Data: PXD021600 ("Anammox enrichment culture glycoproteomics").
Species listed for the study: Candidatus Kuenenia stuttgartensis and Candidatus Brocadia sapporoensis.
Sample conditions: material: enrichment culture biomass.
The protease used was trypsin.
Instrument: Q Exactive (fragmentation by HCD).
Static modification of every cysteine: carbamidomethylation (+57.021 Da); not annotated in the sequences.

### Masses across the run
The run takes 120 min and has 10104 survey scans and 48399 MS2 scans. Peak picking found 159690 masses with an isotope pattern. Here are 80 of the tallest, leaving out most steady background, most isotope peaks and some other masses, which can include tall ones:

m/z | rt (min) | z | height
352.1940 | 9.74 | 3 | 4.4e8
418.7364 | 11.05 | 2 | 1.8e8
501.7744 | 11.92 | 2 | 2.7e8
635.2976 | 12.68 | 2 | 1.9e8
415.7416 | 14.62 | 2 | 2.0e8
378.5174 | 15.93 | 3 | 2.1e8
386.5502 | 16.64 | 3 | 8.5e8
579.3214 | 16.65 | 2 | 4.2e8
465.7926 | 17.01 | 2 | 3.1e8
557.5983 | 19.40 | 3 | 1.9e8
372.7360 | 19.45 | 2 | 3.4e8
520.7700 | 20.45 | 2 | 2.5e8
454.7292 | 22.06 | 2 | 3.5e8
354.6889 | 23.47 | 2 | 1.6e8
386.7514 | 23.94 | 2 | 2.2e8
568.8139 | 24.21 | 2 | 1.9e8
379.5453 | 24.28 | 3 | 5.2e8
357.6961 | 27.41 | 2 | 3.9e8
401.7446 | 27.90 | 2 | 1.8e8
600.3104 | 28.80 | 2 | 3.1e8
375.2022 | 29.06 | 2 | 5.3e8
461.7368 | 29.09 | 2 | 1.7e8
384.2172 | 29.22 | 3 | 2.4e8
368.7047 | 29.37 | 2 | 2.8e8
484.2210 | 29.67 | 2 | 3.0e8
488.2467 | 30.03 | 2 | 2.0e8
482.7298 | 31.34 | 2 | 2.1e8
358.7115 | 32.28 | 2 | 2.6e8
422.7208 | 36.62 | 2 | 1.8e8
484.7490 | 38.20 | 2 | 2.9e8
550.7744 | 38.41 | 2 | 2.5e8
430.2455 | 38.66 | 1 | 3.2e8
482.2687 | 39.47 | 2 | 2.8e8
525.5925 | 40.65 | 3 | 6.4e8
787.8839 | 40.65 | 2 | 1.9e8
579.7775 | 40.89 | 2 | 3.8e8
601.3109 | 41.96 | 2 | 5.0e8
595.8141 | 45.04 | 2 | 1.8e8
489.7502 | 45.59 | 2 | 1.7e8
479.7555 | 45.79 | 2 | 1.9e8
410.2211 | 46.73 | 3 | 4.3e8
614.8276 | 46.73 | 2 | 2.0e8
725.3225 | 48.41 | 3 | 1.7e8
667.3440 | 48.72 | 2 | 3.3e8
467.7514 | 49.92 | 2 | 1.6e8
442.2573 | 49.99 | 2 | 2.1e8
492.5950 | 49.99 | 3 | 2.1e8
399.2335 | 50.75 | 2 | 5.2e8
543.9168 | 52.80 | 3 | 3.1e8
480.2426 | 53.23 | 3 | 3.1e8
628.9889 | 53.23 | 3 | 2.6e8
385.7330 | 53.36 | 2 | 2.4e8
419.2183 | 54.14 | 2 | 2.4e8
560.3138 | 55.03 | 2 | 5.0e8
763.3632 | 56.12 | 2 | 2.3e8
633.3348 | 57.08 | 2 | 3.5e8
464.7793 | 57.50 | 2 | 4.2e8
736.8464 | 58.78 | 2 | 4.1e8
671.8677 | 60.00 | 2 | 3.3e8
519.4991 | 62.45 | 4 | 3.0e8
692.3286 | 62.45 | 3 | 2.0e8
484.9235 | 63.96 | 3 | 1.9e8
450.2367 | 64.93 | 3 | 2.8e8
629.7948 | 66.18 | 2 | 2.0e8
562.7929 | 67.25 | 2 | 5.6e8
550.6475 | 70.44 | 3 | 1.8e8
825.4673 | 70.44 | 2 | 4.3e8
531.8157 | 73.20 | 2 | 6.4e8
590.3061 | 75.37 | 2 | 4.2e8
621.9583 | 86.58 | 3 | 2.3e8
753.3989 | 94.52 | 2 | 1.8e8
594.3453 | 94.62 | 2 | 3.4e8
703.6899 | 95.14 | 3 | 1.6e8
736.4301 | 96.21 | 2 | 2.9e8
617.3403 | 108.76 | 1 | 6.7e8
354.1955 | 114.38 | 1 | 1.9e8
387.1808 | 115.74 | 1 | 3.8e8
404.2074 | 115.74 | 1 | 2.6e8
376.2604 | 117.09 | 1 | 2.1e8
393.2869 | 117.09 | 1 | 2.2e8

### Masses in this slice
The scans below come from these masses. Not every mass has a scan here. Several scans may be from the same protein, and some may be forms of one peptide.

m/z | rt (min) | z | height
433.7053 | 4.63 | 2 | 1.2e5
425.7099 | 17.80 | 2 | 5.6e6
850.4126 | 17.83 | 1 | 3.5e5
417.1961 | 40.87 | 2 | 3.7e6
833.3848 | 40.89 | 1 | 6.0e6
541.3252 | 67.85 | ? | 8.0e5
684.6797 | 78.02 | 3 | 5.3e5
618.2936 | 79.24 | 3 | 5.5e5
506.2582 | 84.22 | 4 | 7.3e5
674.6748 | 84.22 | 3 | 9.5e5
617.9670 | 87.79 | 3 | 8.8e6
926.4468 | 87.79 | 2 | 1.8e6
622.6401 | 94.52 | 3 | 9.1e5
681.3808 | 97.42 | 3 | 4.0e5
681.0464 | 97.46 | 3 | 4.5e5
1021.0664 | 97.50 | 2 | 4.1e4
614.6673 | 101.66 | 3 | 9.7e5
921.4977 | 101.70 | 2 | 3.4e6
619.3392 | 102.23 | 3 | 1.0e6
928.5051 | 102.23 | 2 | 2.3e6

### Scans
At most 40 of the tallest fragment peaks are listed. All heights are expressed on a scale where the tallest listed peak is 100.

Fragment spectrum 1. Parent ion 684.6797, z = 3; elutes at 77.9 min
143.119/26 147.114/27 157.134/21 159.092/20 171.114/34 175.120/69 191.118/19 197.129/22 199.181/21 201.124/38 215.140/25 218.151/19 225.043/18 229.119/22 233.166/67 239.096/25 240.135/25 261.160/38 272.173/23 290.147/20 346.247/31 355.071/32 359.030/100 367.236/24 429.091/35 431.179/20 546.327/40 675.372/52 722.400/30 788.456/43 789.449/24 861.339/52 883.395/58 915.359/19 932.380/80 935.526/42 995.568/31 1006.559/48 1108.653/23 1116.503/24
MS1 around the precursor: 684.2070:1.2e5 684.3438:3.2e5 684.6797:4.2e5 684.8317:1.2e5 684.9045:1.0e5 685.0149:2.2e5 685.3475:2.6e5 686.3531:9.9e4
Ranked matches:
  KNEEMNDAIAFLEAEKAK at M+1 99%
Annotation:
143.119/26[unassigned] 147.114/27[y1+] 157.134/21[unassigned] 159.092/20[unassigned] 171.114/34[unassigned] 175.120/69[unassigned] 191.118/19[unassigned] 197.129/22[unassigned] 199.181/21[unassigned] 201.124/38[y2-NH3+] 215.140/25[unassigned] 218.151/19[y2+] 225.043/18[unassigned] 229.119/22[unassigned] 233.166/67[unassigned] 239.096/25[unassigned] 240.135/25[unassigned] 261.160/38[unassigned] 272.173/23[unassigned] 290.147/20[unassigned] 346.247/31[y3+] 355.071/32[unassigned] 359.030/100[unassigned] 367.236/24[unassigned] 429.091/35[unassigned] 431.179/20[b7++] 546.327/40[y5+] 675.372/52[y6+] 722.400/30[unassigned] 788.456/43[y7+] 789.449/24[unassigned] 861.339/52[b7+] 883.395/58[unassigned] 915.359/19[b8-NH3+] 932.380/80[b8+] 935.526/42[y8+] 995.568/31[unassigned] 1006.559/48[y9+] 1108.653/23[unassigned] 1116.503/24[b10+]

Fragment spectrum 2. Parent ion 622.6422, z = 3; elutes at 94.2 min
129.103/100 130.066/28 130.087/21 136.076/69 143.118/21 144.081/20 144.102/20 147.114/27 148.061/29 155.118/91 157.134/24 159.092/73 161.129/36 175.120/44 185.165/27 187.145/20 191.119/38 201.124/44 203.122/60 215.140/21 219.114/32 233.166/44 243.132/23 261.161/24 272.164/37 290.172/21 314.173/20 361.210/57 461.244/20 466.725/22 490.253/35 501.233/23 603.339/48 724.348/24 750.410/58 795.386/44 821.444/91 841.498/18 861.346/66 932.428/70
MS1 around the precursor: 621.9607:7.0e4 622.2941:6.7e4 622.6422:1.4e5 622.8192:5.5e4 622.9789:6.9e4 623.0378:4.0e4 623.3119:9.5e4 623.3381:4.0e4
Ranked matches:
  KNEEMNDAIAFLEAE[Methyl]K 75%
  KNEEMNDAIAFLEAEK[Methyl] 15%
Same sequence; the site is what is uncertain.
Annotation under the best match:
129.103/100[y1-H2O+] 130.066/28[unassigned] 130.087/21[y1-NH3+] 136.076/69[unassigned] 143.118/21[unassigned] 144.081/20[unassigned] 144.102/20[unassigned] 147.114/27[y1+] 148.061/29[unassigned] 155.118/91[unassigned] 157.134/24[unassigned] 159.092/73[unassigned] 161.129/36[unassigned] 175.120/44[unassigned] 185.165/27[unassigned] 187.145/20[unassigned] 191.119/38[unassigned] 201.124/44[unassigned] 203.122/60[unassigned] 215.140/21[unassigned] 219.114/32[unassigned] 233.166/44[unassigned] 243.132/23[unassigned] 261.161/24[unassigned] 272.164/37[y2-H2O+] 290.172/21[y2+] 314.173/20[internal LEA] 361.210/57[y3+] 461.244/20[internal AFLE] 466.725/22[unassigned] 490.253/35[y4+] 501.233/23[b4+] 603.339/48[y5+] 724.348/24[unassigned] 750.410/58[y6+] 795.386/44[unassigned] 821.444/91[y7+] 841.498/18[unassigned] 861.346/66[b7+] 932.428/70[unassigned]

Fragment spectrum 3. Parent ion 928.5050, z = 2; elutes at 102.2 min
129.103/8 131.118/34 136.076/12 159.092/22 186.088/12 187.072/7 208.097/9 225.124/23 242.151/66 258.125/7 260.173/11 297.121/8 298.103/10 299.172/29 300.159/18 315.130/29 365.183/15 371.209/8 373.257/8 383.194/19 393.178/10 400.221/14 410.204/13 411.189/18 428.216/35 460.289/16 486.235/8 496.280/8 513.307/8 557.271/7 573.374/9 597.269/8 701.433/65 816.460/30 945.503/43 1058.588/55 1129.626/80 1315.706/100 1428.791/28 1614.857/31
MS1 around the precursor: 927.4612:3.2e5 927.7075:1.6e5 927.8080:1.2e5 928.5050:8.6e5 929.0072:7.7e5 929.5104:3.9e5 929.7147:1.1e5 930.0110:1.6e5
Ranked matches:
  LQGEIWALEDQLSLAR[Methyl] 90%
Annotation:
129.103/8[unassigned] 131.118/34[unassigned] 136.076/12[unassigned] 159.092/22[imm W] 186.088/12[internal QG] 187.072/7[internal GE] 208.097/9[unassigned] 225.124/23[b2-NH3+] 242.151/66[b2+] 258.125/7[internal WA] 260.173/11[y2+] 297.121/8[internal QGE-H2O] 298.103/10[unassigned] 299.172/29[b3+] 300.159/18[internal GEI] 315.130/29[internal QGE] 365.183/15[unassigned] 371.209/8[internal IWA] 373.257/8[y3+] 383.194/19[unassigned] 393.178/10[unassigned] 400.221/14[a4+] 410.204/13[b4-H2O+] 411.189/18[b4-NH3+] 428.216/35[b4+] 460.289/16[y4+] 486.235/8[internal GEIW] 496.280/8[unassigned] 513.307/8[unassigned] 557.271/7[unassigned] 573.374/9[y5+] 597.269/8[unassigned] 701.433/65[y6+] 816.460/30[y7+] 945.503/43[y8+] 1058.588/55[y9+] 1129.626/80[y10+] 1315.706/100[y11+] 1428.791/28[y12+] 1614.857/31[y14+]

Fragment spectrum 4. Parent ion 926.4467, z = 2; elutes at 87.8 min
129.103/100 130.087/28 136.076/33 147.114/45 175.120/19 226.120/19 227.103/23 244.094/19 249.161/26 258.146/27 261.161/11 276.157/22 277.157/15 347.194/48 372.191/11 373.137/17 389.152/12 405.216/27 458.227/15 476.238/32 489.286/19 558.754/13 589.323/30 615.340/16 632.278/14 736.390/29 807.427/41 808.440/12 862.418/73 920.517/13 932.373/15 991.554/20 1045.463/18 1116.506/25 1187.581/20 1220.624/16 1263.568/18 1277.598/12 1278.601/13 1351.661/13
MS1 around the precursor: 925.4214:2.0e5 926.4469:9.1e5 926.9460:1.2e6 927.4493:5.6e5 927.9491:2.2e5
Ranked matches:
  KNEEMNDAIAFLEAEK 99%
Annotation:
129.103/100[y1-H2O+] 130.087/28[y1-NH3+] 136.076/33[unassigned] 147.114/45[y1+] 175.120/19[unassigned] 226.120/19[b2-NH3+] 227.103/23[unassigned] 244.094/19[internal NE] 249.161/26[unassigned] 258.146/27[y2-H2O+] 261.161/11[internal FL] 276.157/22[y2+] 277.157/15[unassigned] 347.194/48[y3+] 372.191/11[b3+] 373.137/17[internal NEE] 389.152/12[unassigned] 405.216/27[unassigned] 458.227/15[y4-H2O+] 476.238/32[y4+] 489.286/19[unassigned] 558.754/13[b10++] 589.323/30[y5+] 615.340/16[unassigned] 632.278/14[b5+] 736.390/29[y6+] 807.427/41[y7+] 808.440/12[unassigned] 862.418/73[unassigned] 920.517/13[y8+] 932.373/15[b8+] 991.554/20[y9+] 1045.463/18[b9+] 1116.506/25[b10+] 1187.581/20[unassigned] 1220.624/16[y11+] 1263.568/18[b11+] 1277.598/12[unassigned] 1278.601/13[unassigned] 1351.661/13[y12+]

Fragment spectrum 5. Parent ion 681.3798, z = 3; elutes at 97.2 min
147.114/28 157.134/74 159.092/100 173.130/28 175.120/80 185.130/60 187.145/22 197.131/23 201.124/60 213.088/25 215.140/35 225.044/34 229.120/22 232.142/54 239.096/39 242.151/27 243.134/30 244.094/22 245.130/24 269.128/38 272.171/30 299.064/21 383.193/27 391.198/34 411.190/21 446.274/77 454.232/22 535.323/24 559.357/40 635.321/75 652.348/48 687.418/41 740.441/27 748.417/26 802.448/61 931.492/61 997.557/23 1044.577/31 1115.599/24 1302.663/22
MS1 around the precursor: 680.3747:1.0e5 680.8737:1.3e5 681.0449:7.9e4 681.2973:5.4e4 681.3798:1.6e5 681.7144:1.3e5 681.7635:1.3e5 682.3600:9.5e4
Ranked matches:
  AKLQGEIWALEDQLSLAR at M+1 99%
Annotation:
147.114/28[unassigned] 157.134/74[unassigned] 159.092/100[imm W] 173.130/28[unassigned] 175.120/80[y1+] 185.130/60[unassigned] 187.145/22[unassigned] 197.131/23[unassigned] 201.124/60[unassigned] 213.088/25[unassigned] 215.140/35[unassigned] 225.044/34[unassigned] 229.120/22[unassigned] 232.142/54[unassigned] 239.096/39[unassigned] 242.151/27[unassigned] 243.134/30[unassigned] 244.094/22[unassigned] 245.130/24[unassigned] 269.128/38[unassigned] 272.171/30[unassigned] 299.064/21[unassigned] 383.193/27[unassigned] 391.198/34[unassigned] 411.190/21[unassigned] 446.274/77[y4+] 454.232/22[unassigned] 535.323/24[unassigned] 559.357/40[y5+] 635.321/75[unassigned] 652.348/48[unassigned] 687.418/41[y6+] 740.441/27[b7+] 748.417/26[unassigned] 802.448/61[y7+] 931.492/61[y8+] 997.557/23[b9+] 1044.577/31[y9+] 1115.599/24[y10+] 1302.663/22[unassigned]

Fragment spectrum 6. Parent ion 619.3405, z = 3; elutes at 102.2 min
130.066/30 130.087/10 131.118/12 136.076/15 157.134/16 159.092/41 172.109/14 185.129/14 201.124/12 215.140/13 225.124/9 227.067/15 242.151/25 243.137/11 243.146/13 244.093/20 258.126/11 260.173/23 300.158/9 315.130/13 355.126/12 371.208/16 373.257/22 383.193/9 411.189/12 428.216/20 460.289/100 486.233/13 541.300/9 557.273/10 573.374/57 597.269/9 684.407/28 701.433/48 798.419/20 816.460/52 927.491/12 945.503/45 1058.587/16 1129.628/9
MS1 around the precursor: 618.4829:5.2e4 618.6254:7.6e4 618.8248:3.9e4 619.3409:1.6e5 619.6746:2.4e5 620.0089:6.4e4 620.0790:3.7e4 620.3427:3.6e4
Same neutral mass as scan 3, at another charge and at about the same time. Shared peaks include scan 3's y3+, y4+, y5+, y6+, y7+, y8+, y9+ and y10+.
Ranked matches:
  LQGEIWALEDQLSLAR[Methyl] 90%
Annotation:
130.066/30[unassigned] 130.087/10[unassigned] 131.118/12[unassigned] 136.076/15[unassigned] 157.134/16[internal AL-CO] 159.092/41[imm W] 172.109/14[y1-NH3+] 185.129/14[internal AL] 201.124/12[internal LS] 215.140/13[unassigned] 225.124/9[b2-NH3+] 227.067/15[unassigned] 242.151/25[b2+] 243.137/11[unassigned] 243.146/13[y2-NH3+] 244.093/20[internal DQ] 258.126/11[internal WA] 260.173/23[y2+] 300.158/9[internal GEI] 315.130/13[internal QGE] 355.126/12[unassigned] 371.208/16[internal IWA] 373.257/22[y3+] 383.193/9[unassigned] 411.189/12[b4-NH3+] 428.216/20[b4+] 460.289/100[y4+] 486.233/13[internal GEIW] 541.300/9[b5+] 557.273/10[unassigned] 573.374/57[y5+] 597.269/9[unassigned] 684.407/28[y6-NH3+] 701.433/48[y6+] 798.419/20[b7+] 816.460/52[y7+] 927.491/12[y8-H2O+] 945.503/45[y8+] 1058.587/16[y9+] 1129.628/9[y10+]

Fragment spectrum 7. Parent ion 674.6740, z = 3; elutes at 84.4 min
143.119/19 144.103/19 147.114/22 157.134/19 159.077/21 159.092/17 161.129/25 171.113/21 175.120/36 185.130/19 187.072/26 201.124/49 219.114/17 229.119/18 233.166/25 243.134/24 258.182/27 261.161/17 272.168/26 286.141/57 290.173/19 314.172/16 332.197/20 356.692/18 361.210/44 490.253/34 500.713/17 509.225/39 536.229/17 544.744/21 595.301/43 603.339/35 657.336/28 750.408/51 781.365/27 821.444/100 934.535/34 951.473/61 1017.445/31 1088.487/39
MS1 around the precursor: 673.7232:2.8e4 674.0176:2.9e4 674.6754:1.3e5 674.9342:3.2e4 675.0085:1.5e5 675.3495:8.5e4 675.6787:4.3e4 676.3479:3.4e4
Ranked matches:
  RKNEEMNDAIAFLEAEK[Methyl] 75%
  RKNEEMNDAIAFLEAE[Methyl]K 15%
Same sequence; the site is what is uncertain.
Annotation under the best match:
143.119/19[y1-H2O+] 144.103/19[y1-NH3+] 147.114/22[unassigned] 157.134/19[internal AI-CO] 159.077/21[internal DA-CO] 159.092/17[unassigned] 161.129/25[y1+] 171.113/21[unassigned] 175.120/36[unassigned] 185.130/19[internal AI] 187.072/26[internal DA] 201.124/49[unassigned] 219.114/17[internal AF] 229.119/18[unassigned] 233.166/25[internal FL-CO] 243.134/24[internal LE] 258.182/27[unassigned] 261.161/17[internal FL] 272.168/26[unassigned] 286.141/57[unassigned] 290.173/19[y2+] 314.172/16[internal LEA] 332.197/20[internal IAF] 356.692/18[unassigned] 361.210/44[y3+] 490.253/34[y4+] 500.713/17[b8-NH3++] 509.225/39[b8++] 536.229/17[b9-NH3++] 544.744/21[b9++] 595.301/43[unassigned] 603.339/35[y5+] 657.336/28[b5+] 750.408/51[y6+] 781.365/27[unassigned] 821.444/100[y7+] 934.535/34[y8+] 951.473/61[unassigned] 1017.445/31[b8+] 1088.487/39[b9+]

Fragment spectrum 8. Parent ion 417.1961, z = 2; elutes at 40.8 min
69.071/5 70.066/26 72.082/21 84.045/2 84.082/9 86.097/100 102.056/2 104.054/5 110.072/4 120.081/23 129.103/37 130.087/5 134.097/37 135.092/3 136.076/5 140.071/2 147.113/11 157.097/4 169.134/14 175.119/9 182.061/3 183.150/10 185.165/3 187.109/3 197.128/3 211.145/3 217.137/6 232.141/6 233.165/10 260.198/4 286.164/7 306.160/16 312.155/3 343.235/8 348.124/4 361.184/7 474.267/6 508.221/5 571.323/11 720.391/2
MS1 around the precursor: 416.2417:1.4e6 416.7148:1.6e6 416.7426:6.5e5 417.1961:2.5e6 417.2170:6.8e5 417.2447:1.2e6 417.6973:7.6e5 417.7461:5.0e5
Ranked matches:
  [Gln->pyro-Glu]-QTISDMR 90%
Annotation:
69.071/5[unassigned] 70.066/26[unassigned] 72.082/21[unassigned] 84.045/2[a1+] 84.082/9[unassigned] 86.097/100[imm L/I] 102.056/2[unassigned] 104.054/5[imm M] 110.072/4[unassigned] 120.081/23[unassigned] 129.103/37[unassigned] 130.087/5[unassigned] 134.097/37[unassigned] 135.092/3[unassigned] 136.076/5[unassigned] 140.071/2[unassigned] 147.113/11[unassigned] 157.097/4[unassigned] 169.134/14[unassigned] 175.119/9[y1+] 182.061/3[unassigned] 183.150/10[unassigned] 185.165/3[unassigned] 187.109/3[unassigned] 197.128/3[unassigned] 211.145/3[unassigned] 217.137/6[unassigned] 232.141/6[unassigned] 233.165/10[unassigned] 260.198/4[unassigned] 286.164/7[unassigned] 306.160/16[y2+] 312.155/3[unassigned] 343.235/8[unassigned] 348.124/4[unassigned] 361.184/7[unassigned] 474.267/6[unassigned] 508.221/5[y4+] 571.323/11[unassigned] 720.391/2[unassigned]

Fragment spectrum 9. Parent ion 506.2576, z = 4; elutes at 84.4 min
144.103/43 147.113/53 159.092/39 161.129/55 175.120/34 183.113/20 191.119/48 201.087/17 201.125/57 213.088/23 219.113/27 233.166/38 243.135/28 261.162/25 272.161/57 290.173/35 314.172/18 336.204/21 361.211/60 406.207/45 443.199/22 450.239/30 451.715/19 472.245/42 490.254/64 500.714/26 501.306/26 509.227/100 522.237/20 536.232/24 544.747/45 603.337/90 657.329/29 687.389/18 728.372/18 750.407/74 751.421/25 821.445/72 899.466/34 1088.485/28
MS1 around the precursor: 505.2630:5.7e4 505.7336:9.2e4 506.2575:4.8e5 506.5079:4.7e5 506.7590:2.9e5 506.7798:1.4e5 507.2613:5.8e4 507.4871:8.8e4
Ranked matches:
  RKNEEMNDAIAFLEAE[Methyl]K 70%
  RKNEEMNDAIAFLEAEK[Methyl] 15%
Same sequence; the site is what is uncertain.
Annotation under the best match:
144.103/43[unassigned] 147.113/53[y1+] 159.092/39[unassigned] 161.129/55[unassigned] 175.120/34[unassigned] 183.113/20[unassigned] 191.119/48[internal AF-CO] 201.087/17[internal EA] 201.125/57[unassigned] 213.088/23[unassigned] 219.113/27[internal AF] 233.166/38[internal FL-CO] 243.135/28[internal LE] 261.162/25[internal FL] 272.161/57[y2-H2O+] 290.173/35[y2+] 314.172/18[internal LEA] 336.204/21[unassigned] 361.211/60[y3+] 406.207/45[unassigned] 443.199/22[b7-NH3++] 450.239/30[unassigned] 451.715/19[b7++] 472.245/42[y4-H2O+] 490.254/64[y4+] 500.714/26[b8-NH3++] 501.306/26[unassigned] 509.227/100[b8++] 522.237/20[unassigned] 536.232/24[b9-NH3++] 544.747/45[b9++] 603.337/90[y5+] 657.329/29[b5+] 687.389/18[unassigned] 728.372/18[unassigned] 750.407/74[y6+] 751.421/25[unassigned] 821.445/72[y7+] 899.466/34[unassigned] 1088.485/28[b9+]

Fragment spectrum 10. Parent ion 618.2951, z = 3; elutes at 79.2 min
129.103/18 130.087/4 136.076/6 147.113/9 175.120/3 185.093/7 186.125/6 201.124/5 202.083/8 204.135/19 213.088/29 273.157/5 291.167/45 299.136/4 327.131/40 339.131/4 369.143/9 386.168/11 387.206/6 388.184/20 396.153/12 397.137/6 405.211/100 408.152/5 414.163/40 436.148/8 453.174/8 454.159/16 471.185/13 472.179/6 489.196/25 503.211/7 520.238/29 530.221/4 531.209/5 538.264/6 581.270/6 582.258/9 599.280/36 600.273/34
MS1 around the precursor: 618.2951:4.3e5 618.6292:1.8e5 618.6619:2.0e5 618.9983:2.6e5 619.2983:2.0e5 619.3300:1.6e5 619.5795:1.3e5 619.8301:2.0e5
Ranked matches: none found

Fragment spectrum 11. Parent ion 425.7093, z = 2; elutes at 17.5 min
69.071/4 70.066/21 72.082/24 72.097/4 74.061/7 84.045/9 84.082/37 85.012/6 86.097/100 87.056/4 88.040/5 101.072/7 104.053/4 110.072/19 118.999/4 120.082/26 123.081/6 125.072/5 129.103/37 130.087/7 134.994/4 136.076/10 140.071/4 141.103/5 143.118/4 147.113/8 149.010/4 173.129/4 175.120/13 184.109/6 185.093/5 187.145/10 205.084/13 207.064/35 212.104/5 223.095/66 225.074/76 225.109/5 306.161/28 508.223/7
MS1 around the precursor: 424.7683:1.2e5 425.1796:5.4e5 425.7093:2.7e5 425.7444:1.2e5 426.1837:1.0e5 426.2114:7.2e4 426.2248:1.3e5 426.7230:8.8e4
Compared with scan 8, the neutral mass is about 17.03 Da heavier. Recurring here: scan 8's y1+, y2+ and y4+.
Ranked matches:
  QTISDMR 95%
Annotation:
69.071/4[unassigned] 70.066/21[unassigned] 72.082/24[unassigned] 72.097/4[unassigned] 74.061/7[imm T] 84.045/9[imm Q-NH3] 84.082/37[unassigned] 85.012/6[unassigned] 86.097/100[imm L/I] 87.056/4[unassigned] 88.040/5[imm D] 101.072/7[a1+] 104.053/4[imm M] 110.072/19[unassigned] 118.999/4[unassigned] 120.082/26[unassigned] 123.081/6[unassigned] 125.072/5[unassigned] 129.103/37[unassigned] 130.087/7[unassigned] 134.994/4[unassigned] 136.076/10[unassigned] 140.071/4[unassigned] 141.103/5[unassigned] 143.118/4[unassigned] 147.113/8[unassigned] 149.010/4[unassigned] 173.129/4[unassigned] 175.120/13[y1+] 184.109/6[unassigned] 185.093/5[unassigned] 187.145/10[unassigned] 205.084/13[unassigned] 207.064/35[unassigned] 212.104/5[b2-H2O+] 223.095/66[unassigned] 225.074/76[unassigned] 225.109/5[unassigned] 306.161/28[y2+] 508.223/7[y4+]

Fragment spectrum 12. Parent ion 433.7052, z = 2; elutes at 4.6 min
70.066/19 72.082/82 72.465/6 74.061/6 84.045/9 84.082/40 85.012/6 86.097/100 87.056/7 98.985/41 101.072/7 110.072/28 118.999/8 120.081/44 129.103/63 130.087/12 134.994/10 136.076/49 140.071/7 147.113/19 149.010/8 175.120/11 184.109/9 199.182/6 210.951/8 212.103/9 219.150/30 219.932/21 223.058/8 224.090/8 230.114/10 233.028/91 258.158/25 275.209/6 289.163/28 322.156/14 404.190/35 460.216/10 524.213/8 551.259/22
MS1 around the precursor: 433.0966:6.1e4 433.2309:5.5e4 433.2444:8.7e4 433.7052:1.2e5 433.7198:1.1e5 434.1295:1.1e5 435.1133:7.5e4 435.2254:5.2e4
Relative to scan 11, the neutral mass is about 15.99 Da heavier. Shared peaks include that scan's y1+. Moved by the same mass: that scan's y2+ to 322.156, y4+ to 524.213.
Ranked matches:
  QTISDM[Oxidation]R 90%
Annotation:
70.066/19[unassigned] 72.082/82[unassigned] 72.465/6[unassigned] 74.061/6[imm T] 84.045/9[imm Q-NH3] 84.082/40[unassigned] 85.012/6[unassigned] 86.097/100[imm L/I] 87.056/7[unassigned] 98.985/41[unassigned] 101.072/7[a1+] 110.072/28[unassigned] 118.999/8[unassigned] 120.081/44[unassigned] 129.103/63[unassigned] 130.087/12[unassigned] 134.994/10[unassigned] 136.076/49[unassigned] 140.071/7[unassigned] 147.113/19[unassigned] 149.010/8[unassigned] 175.120/11[y1+] 184.109/9[unassigned] 199.182/6[unassigned] 210.951/8[unassigned] 212.103/9[b2-H2O+] 219.150/30[unassigned] 219.932/21[unassigned] 223.058/8[unassigned] 224.090/8[unassigned] 230.114/10[b2+] 233.028/91[unassigned] 258.158/25[y2-CH4SO+] 275.209/6[unassigned] 289.163/28[unassigned] 322.156/14[y2+] 404.190/35[unassigned] 460.216/10[y4-CH4SO+] 524.213/8[y4+] 551.259/22[unassigned]

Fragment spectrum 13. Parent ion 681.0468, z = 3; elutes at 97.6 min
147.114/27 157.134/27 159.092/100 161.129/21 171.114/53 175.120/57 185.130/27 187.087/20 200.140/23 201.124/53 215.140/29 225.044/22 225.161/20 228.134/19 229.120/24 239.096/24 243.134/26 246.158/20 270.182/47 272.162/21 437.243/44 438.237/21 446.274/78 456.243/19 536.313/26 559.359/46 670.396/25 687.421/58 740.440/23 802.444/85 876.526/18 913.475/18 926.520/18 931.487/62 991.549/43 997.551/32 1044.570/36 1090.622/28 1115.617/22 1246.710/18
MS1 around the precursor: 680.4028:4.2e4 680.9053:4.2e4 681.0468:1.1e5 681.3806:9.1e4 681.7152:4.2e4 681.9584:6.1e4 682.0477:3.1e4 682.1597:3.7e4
Ranked matches:
  AKLQGEIWALEDQLSLAR 99%
Annotation:
147.114/27[unassigned] 157.134/27[internal AL-CO] 159.092/100[imm W] 161.129/21[unassigned] 171.114/53[unassigned] 175.120/57[y1+] 185.130/27[internal AL] 187.087/20[unassigned] 200.140/23[b2+] 201.124/53[internal LS] 215.140/29[internal EI-CO] 225.044/22[unassigned] 225.161/20[unassigned] 228.134/19[unassigned] 229.120/24[unassigned] 239.096/24[unassigned] 243.134/26[internal EI] 246.158/20[y2+] 270.182/47[unassigned] 272.162/21[internal SLA] 437.243/44[unassigned] 438.237/21[unassigned] 446.274/78[y4+] 456.243/19[unassigned] 536.313/26[unassigned] 559.359/46[y5+] 670.396/25[y6-NH3+] 687.421/58[y6+] 740.440/23[b7+] 802.444/85[y7+] 876.526/18[unassigned] 913.475/18[y8-H2O+] 926.520/18[b8+] 931.487/62[y8+] 991.549/43[unassigned] 997.551/32[b9+] 1044.570/36[y9+] 1090.622/28[unassigned] 1115.617/22[y10+] 1246.710/18[unassigned]

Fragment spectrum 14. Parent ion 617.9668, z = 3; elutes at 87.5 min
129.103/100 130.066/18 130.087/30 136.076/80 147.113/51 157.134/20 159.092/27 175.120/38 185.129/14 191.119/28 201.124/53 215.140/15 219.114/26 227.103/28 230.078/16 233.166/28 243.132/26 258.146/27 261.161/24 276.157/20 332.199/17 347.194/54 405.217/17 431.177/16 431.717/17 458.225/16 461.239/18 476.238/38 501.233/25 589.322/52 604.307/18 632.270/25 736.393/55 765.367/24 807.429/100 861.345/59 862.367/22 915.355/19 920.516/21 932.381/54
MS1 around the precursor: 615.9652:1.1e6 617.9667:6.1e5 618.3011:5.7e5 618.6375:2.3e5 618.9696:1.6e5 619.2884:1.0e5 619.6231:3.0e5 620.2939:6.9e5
The same neutral mass as scan 4, at another charge and at about the same time. Recurring here: scan 4's y1+, y2+, y3+, y4+, y5+, y6+, y7+ and y8+.
Ranked matches:
  KNEEMNDAIAFLEAEK 99%
Annotation:
129.103/100[y1-H2O+] 130.066/18[unassigned] 130.087/30[y1-NH3+] 136.076/80[unassigned] 147.113/51[y1+] 157.134/20[internal AI-CO] 159.092/27[unassigned] 175.120/38[unassigned] 185.129/14[internal AI] 191.119/28[internal AF-CO] 201.124/53[unassigned] 215.140/15[unassigned] 219.114/26[internal AF] 227.103/28[unassigned] 230.078/16[internal ND] 233.166/28[internal FL-CO] 243.132/26[unassigned] 258.146/27[y2-H2O+] 261.161/24[internal FL] 276.157/20[y2+] 332.199/17[internal IAF] 347.194/54[y3+] 405.217/17[unassigned] 431.177/16[b7++] 431.717/17[unassigned] 458.225/16[y4-H2O+] 461.239/18[internal AFLE] 476.238/38[y4+] 501.233/25[b4+] 589.322/52[y5+] 604.307/18[unassigned] 632.270/25[b5+] 736.393/55[y6+] 765.367/24[unassigned] 807.429/100[y7+] 861.345/59[b7+] 862.367/22[unassigned] 915.355/19[b8-NH3+] 920.516/21[y8+] 932.381/54[b8+]

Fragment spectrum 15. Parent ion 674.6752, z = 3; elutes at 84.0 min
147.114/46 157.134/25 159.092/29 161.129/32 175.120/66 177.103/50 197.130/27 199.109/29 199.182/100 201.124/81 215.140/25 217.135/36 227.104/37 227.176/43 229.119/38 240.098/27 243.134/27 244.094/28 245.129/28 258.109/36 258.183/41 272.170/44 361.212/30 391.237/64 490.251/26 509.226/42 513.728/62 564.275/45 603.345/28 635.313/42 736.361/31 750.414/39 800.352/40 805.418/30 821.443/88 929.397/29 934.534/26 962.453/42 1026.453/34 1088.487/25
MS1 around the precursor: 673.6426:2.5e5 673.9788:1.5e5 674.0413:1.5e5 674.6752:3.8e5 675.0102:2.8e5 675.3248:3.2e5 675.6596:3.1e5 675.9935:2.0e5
Ranked matches:
  RKNEEMNDAIAFLEAE[Methyl]K 85%
Annotation:
147.114/46[y1+] 157.134/25[unassigned] 159.092/29[unassigned] 161.129/32[unassigned] 175.120/66[unassigned] 177.103/50[unassigned] 197.130/27[unassigned] 199.109/29[unassigned] 199.182/100[unassigned] 201.124/81[unassigned] 215.140/25[unassigned] 217.135/36[unassigned] 227.104/37[unassigned] 227.176/43[unassigned] 229.119/38[unassigned] 240.098/27[unassigned] 243.134/27[unassigned] 244.094/28[unassigned] 245.129/28[unassigned] 258.109/36[unassigned] 258.183/41[unassigned] 272.170/44[unassigned] 361.212/30[y3+] 391.237/64[unassigned] 490.251/26[y4+] 509.226/42[b8++] 513.728/62[unassigned] 564.275/45[unassigned] 603.345/28[y5+] 635.313/42[unassigned] 736.361/31[unassigned] 750.414/39[y6+] 800.352/40[unassigned] 805.418/30[unassigned] 821.443/88[y7+] 929.397/29[unassigned] 934.534/26[y8+] 962.453/42[unassigned] 1026.453/34[unassigned] 1088.487/25[b9+]

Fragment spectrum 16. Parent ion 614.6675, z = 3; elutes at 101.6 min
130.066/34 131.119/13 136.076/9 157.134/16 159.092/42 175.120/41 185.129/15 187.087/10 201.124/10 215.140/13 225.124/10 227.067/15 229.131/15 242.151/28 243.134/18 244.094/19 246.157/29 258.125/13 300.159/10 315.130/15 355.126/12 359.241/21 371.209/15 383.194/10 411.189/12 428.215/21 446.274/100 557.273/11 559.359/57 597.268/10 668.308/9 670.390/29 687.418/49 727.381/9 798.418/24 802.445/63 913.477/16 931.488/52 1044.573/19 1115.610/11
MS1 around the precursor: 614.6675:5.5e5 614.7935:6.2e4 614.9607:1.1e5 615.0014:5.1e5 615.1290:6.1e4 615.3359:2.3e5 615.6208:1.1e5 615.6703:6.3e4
Compared with scan 3, the neutral mass is about 14.01 Da lighter. The peaks in common include that scan's b2+ and b4+. Shifted by that mass: that scan's y2+ to 246.157, y3+ to 359.241, y4+ to 446.274, y5+ to 559.359, y6+ to 687.418.
Ranked matches:
  LQGEIWALEDQLSLAR 99%
Annotation:
130.066/34[unassigned] 131.119/13[unassigned] 136.076/9[unassigned] 157.134/16[internal AL-CO] 159.092/42[imm W] 175.120/41[y1+] 185.129/15[internal AL] 187.087/10[unassigned] 201.124/10[internal LS] 215.140/13[internal EI-CO] 225.124/10[b2-NH3+] 227.067/15[unassigned] 229.131/15[y2-NH3+] 242.151/28[b2+] 243.134/18[internal EI] 244.094/19[internal DQ] 246.157/29[y2+] 258.125/13[internal WA] 300.159/10[internal GEI] 315.130/15[internal QGE] 355.126/12[unassigned] 359.241/21[y3+] 371.209/15[internal IWA] 383.194/10[unassigned] 411.189/12[b4-NH3+] 428.215/21[b4+] 446.274/100[y4+] 557.273/11[unassigned] 559.359/57[y5+] 597.268/10[unassigned] 668.308/9[unassigned] 670.390/29[y6-NH3+] 687.418/49[y6+] 727.381/9[b6+] 798.418/24[b7+] 802.445/63[y7+] 913.477/16[y8-H2O+] 931.488/52[y8+] 1044.573/19[y9+] 1115.610/11[y10+]

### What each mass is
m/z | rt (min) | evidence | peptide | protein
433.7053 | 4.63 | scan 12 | QTISDM[Oxidation]R | Uncharacterized protein (Q1Q1C8)
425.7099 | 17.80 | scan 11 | QTISDMR | Uncharacterized protein (Q1Q1C8)
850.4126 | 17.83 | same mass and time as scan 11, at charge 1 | QTISDMR | Uncharacterized protein (Q1Q1C8)
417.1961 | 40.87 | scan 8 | [Gln->pyro-Glu]-QTISDMR | Uncharacterized protein (Q1Q1C8)
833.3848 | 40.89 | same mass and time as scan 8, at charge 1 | [Gln->pyro-Glu]-QTISDMR | Uncharacterized protein (Q1Q1C8)
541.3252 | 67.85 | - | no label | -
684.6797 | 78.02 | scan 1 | KNEEMNDAIAFLEAEKAK at M+1 | Uncharacterized protein (Q1Q1C8)
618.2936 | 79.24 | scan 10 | no label | -
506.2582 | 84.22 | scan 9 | RKNEEMNDAIAFLEAE[Methyl]K (site uncertain) | Uncharacterized protein (Q1Q1C8)
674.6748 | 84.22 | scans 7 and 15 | RKNEEMNDAIAFLEAE[Methyl]K | Uncharacterized protein (Q1Q1C8)
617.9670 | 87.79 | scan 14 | KNEEMNDAIAFLEAEK | Uncharacterized protein (Q1Q1C8)
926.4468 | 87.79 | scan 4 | KNEEMNDAIAFLEAEK | Uncharacterized protein (Q1Q1C8)
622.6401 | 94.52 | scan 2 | KNEEMNDAIAFLEAE[Methyl]K (site uncertain) | Uncharacterized protein (Q1Q1C8)
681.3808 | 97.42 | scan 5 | AKLQGEIWALEDQLSLAR at M+1 | Uncharacterized protein (Q1Q1C8)
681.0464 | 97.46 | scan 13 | AKLQGEIWALEDQLSLAR | Uncharacterized protein (Q1Q1C8)
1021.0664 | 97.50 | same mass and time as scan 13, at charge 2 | AKLQGEIWALEDQLSLAR | Uncharacterized protein (Q1Q1C8)
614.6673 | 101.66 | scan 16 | LQGEIWALEDQLSLAR | Uncharacterized protein (Q1Q1C8)
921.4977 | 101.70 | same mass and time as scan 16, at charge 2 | LQGEIWALEDQLSLAR | Uncharacterized protein (Q1Q1C8)
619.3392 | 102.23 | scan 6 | LQGEIWALEDQLSLAR[Methyl] | Uncharacterized protein (Q1Q1C8)
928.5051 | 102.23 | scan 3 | LQGEIWALEDQLSLAR[Methyl] | Uncharacterized protein (Q1Q1C8)

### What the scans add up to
- Scans 1, 2, 3, 4, 5, 6, 7, 8, 9, 11, 12, 13, 14, 15 and 16: 6 peptides of Uncharacterized protein (KsCSTR_14590, Q1Q1C8, Kuenenia stuttgartiensis). These scans cover residues 99-140 of its 143 residues.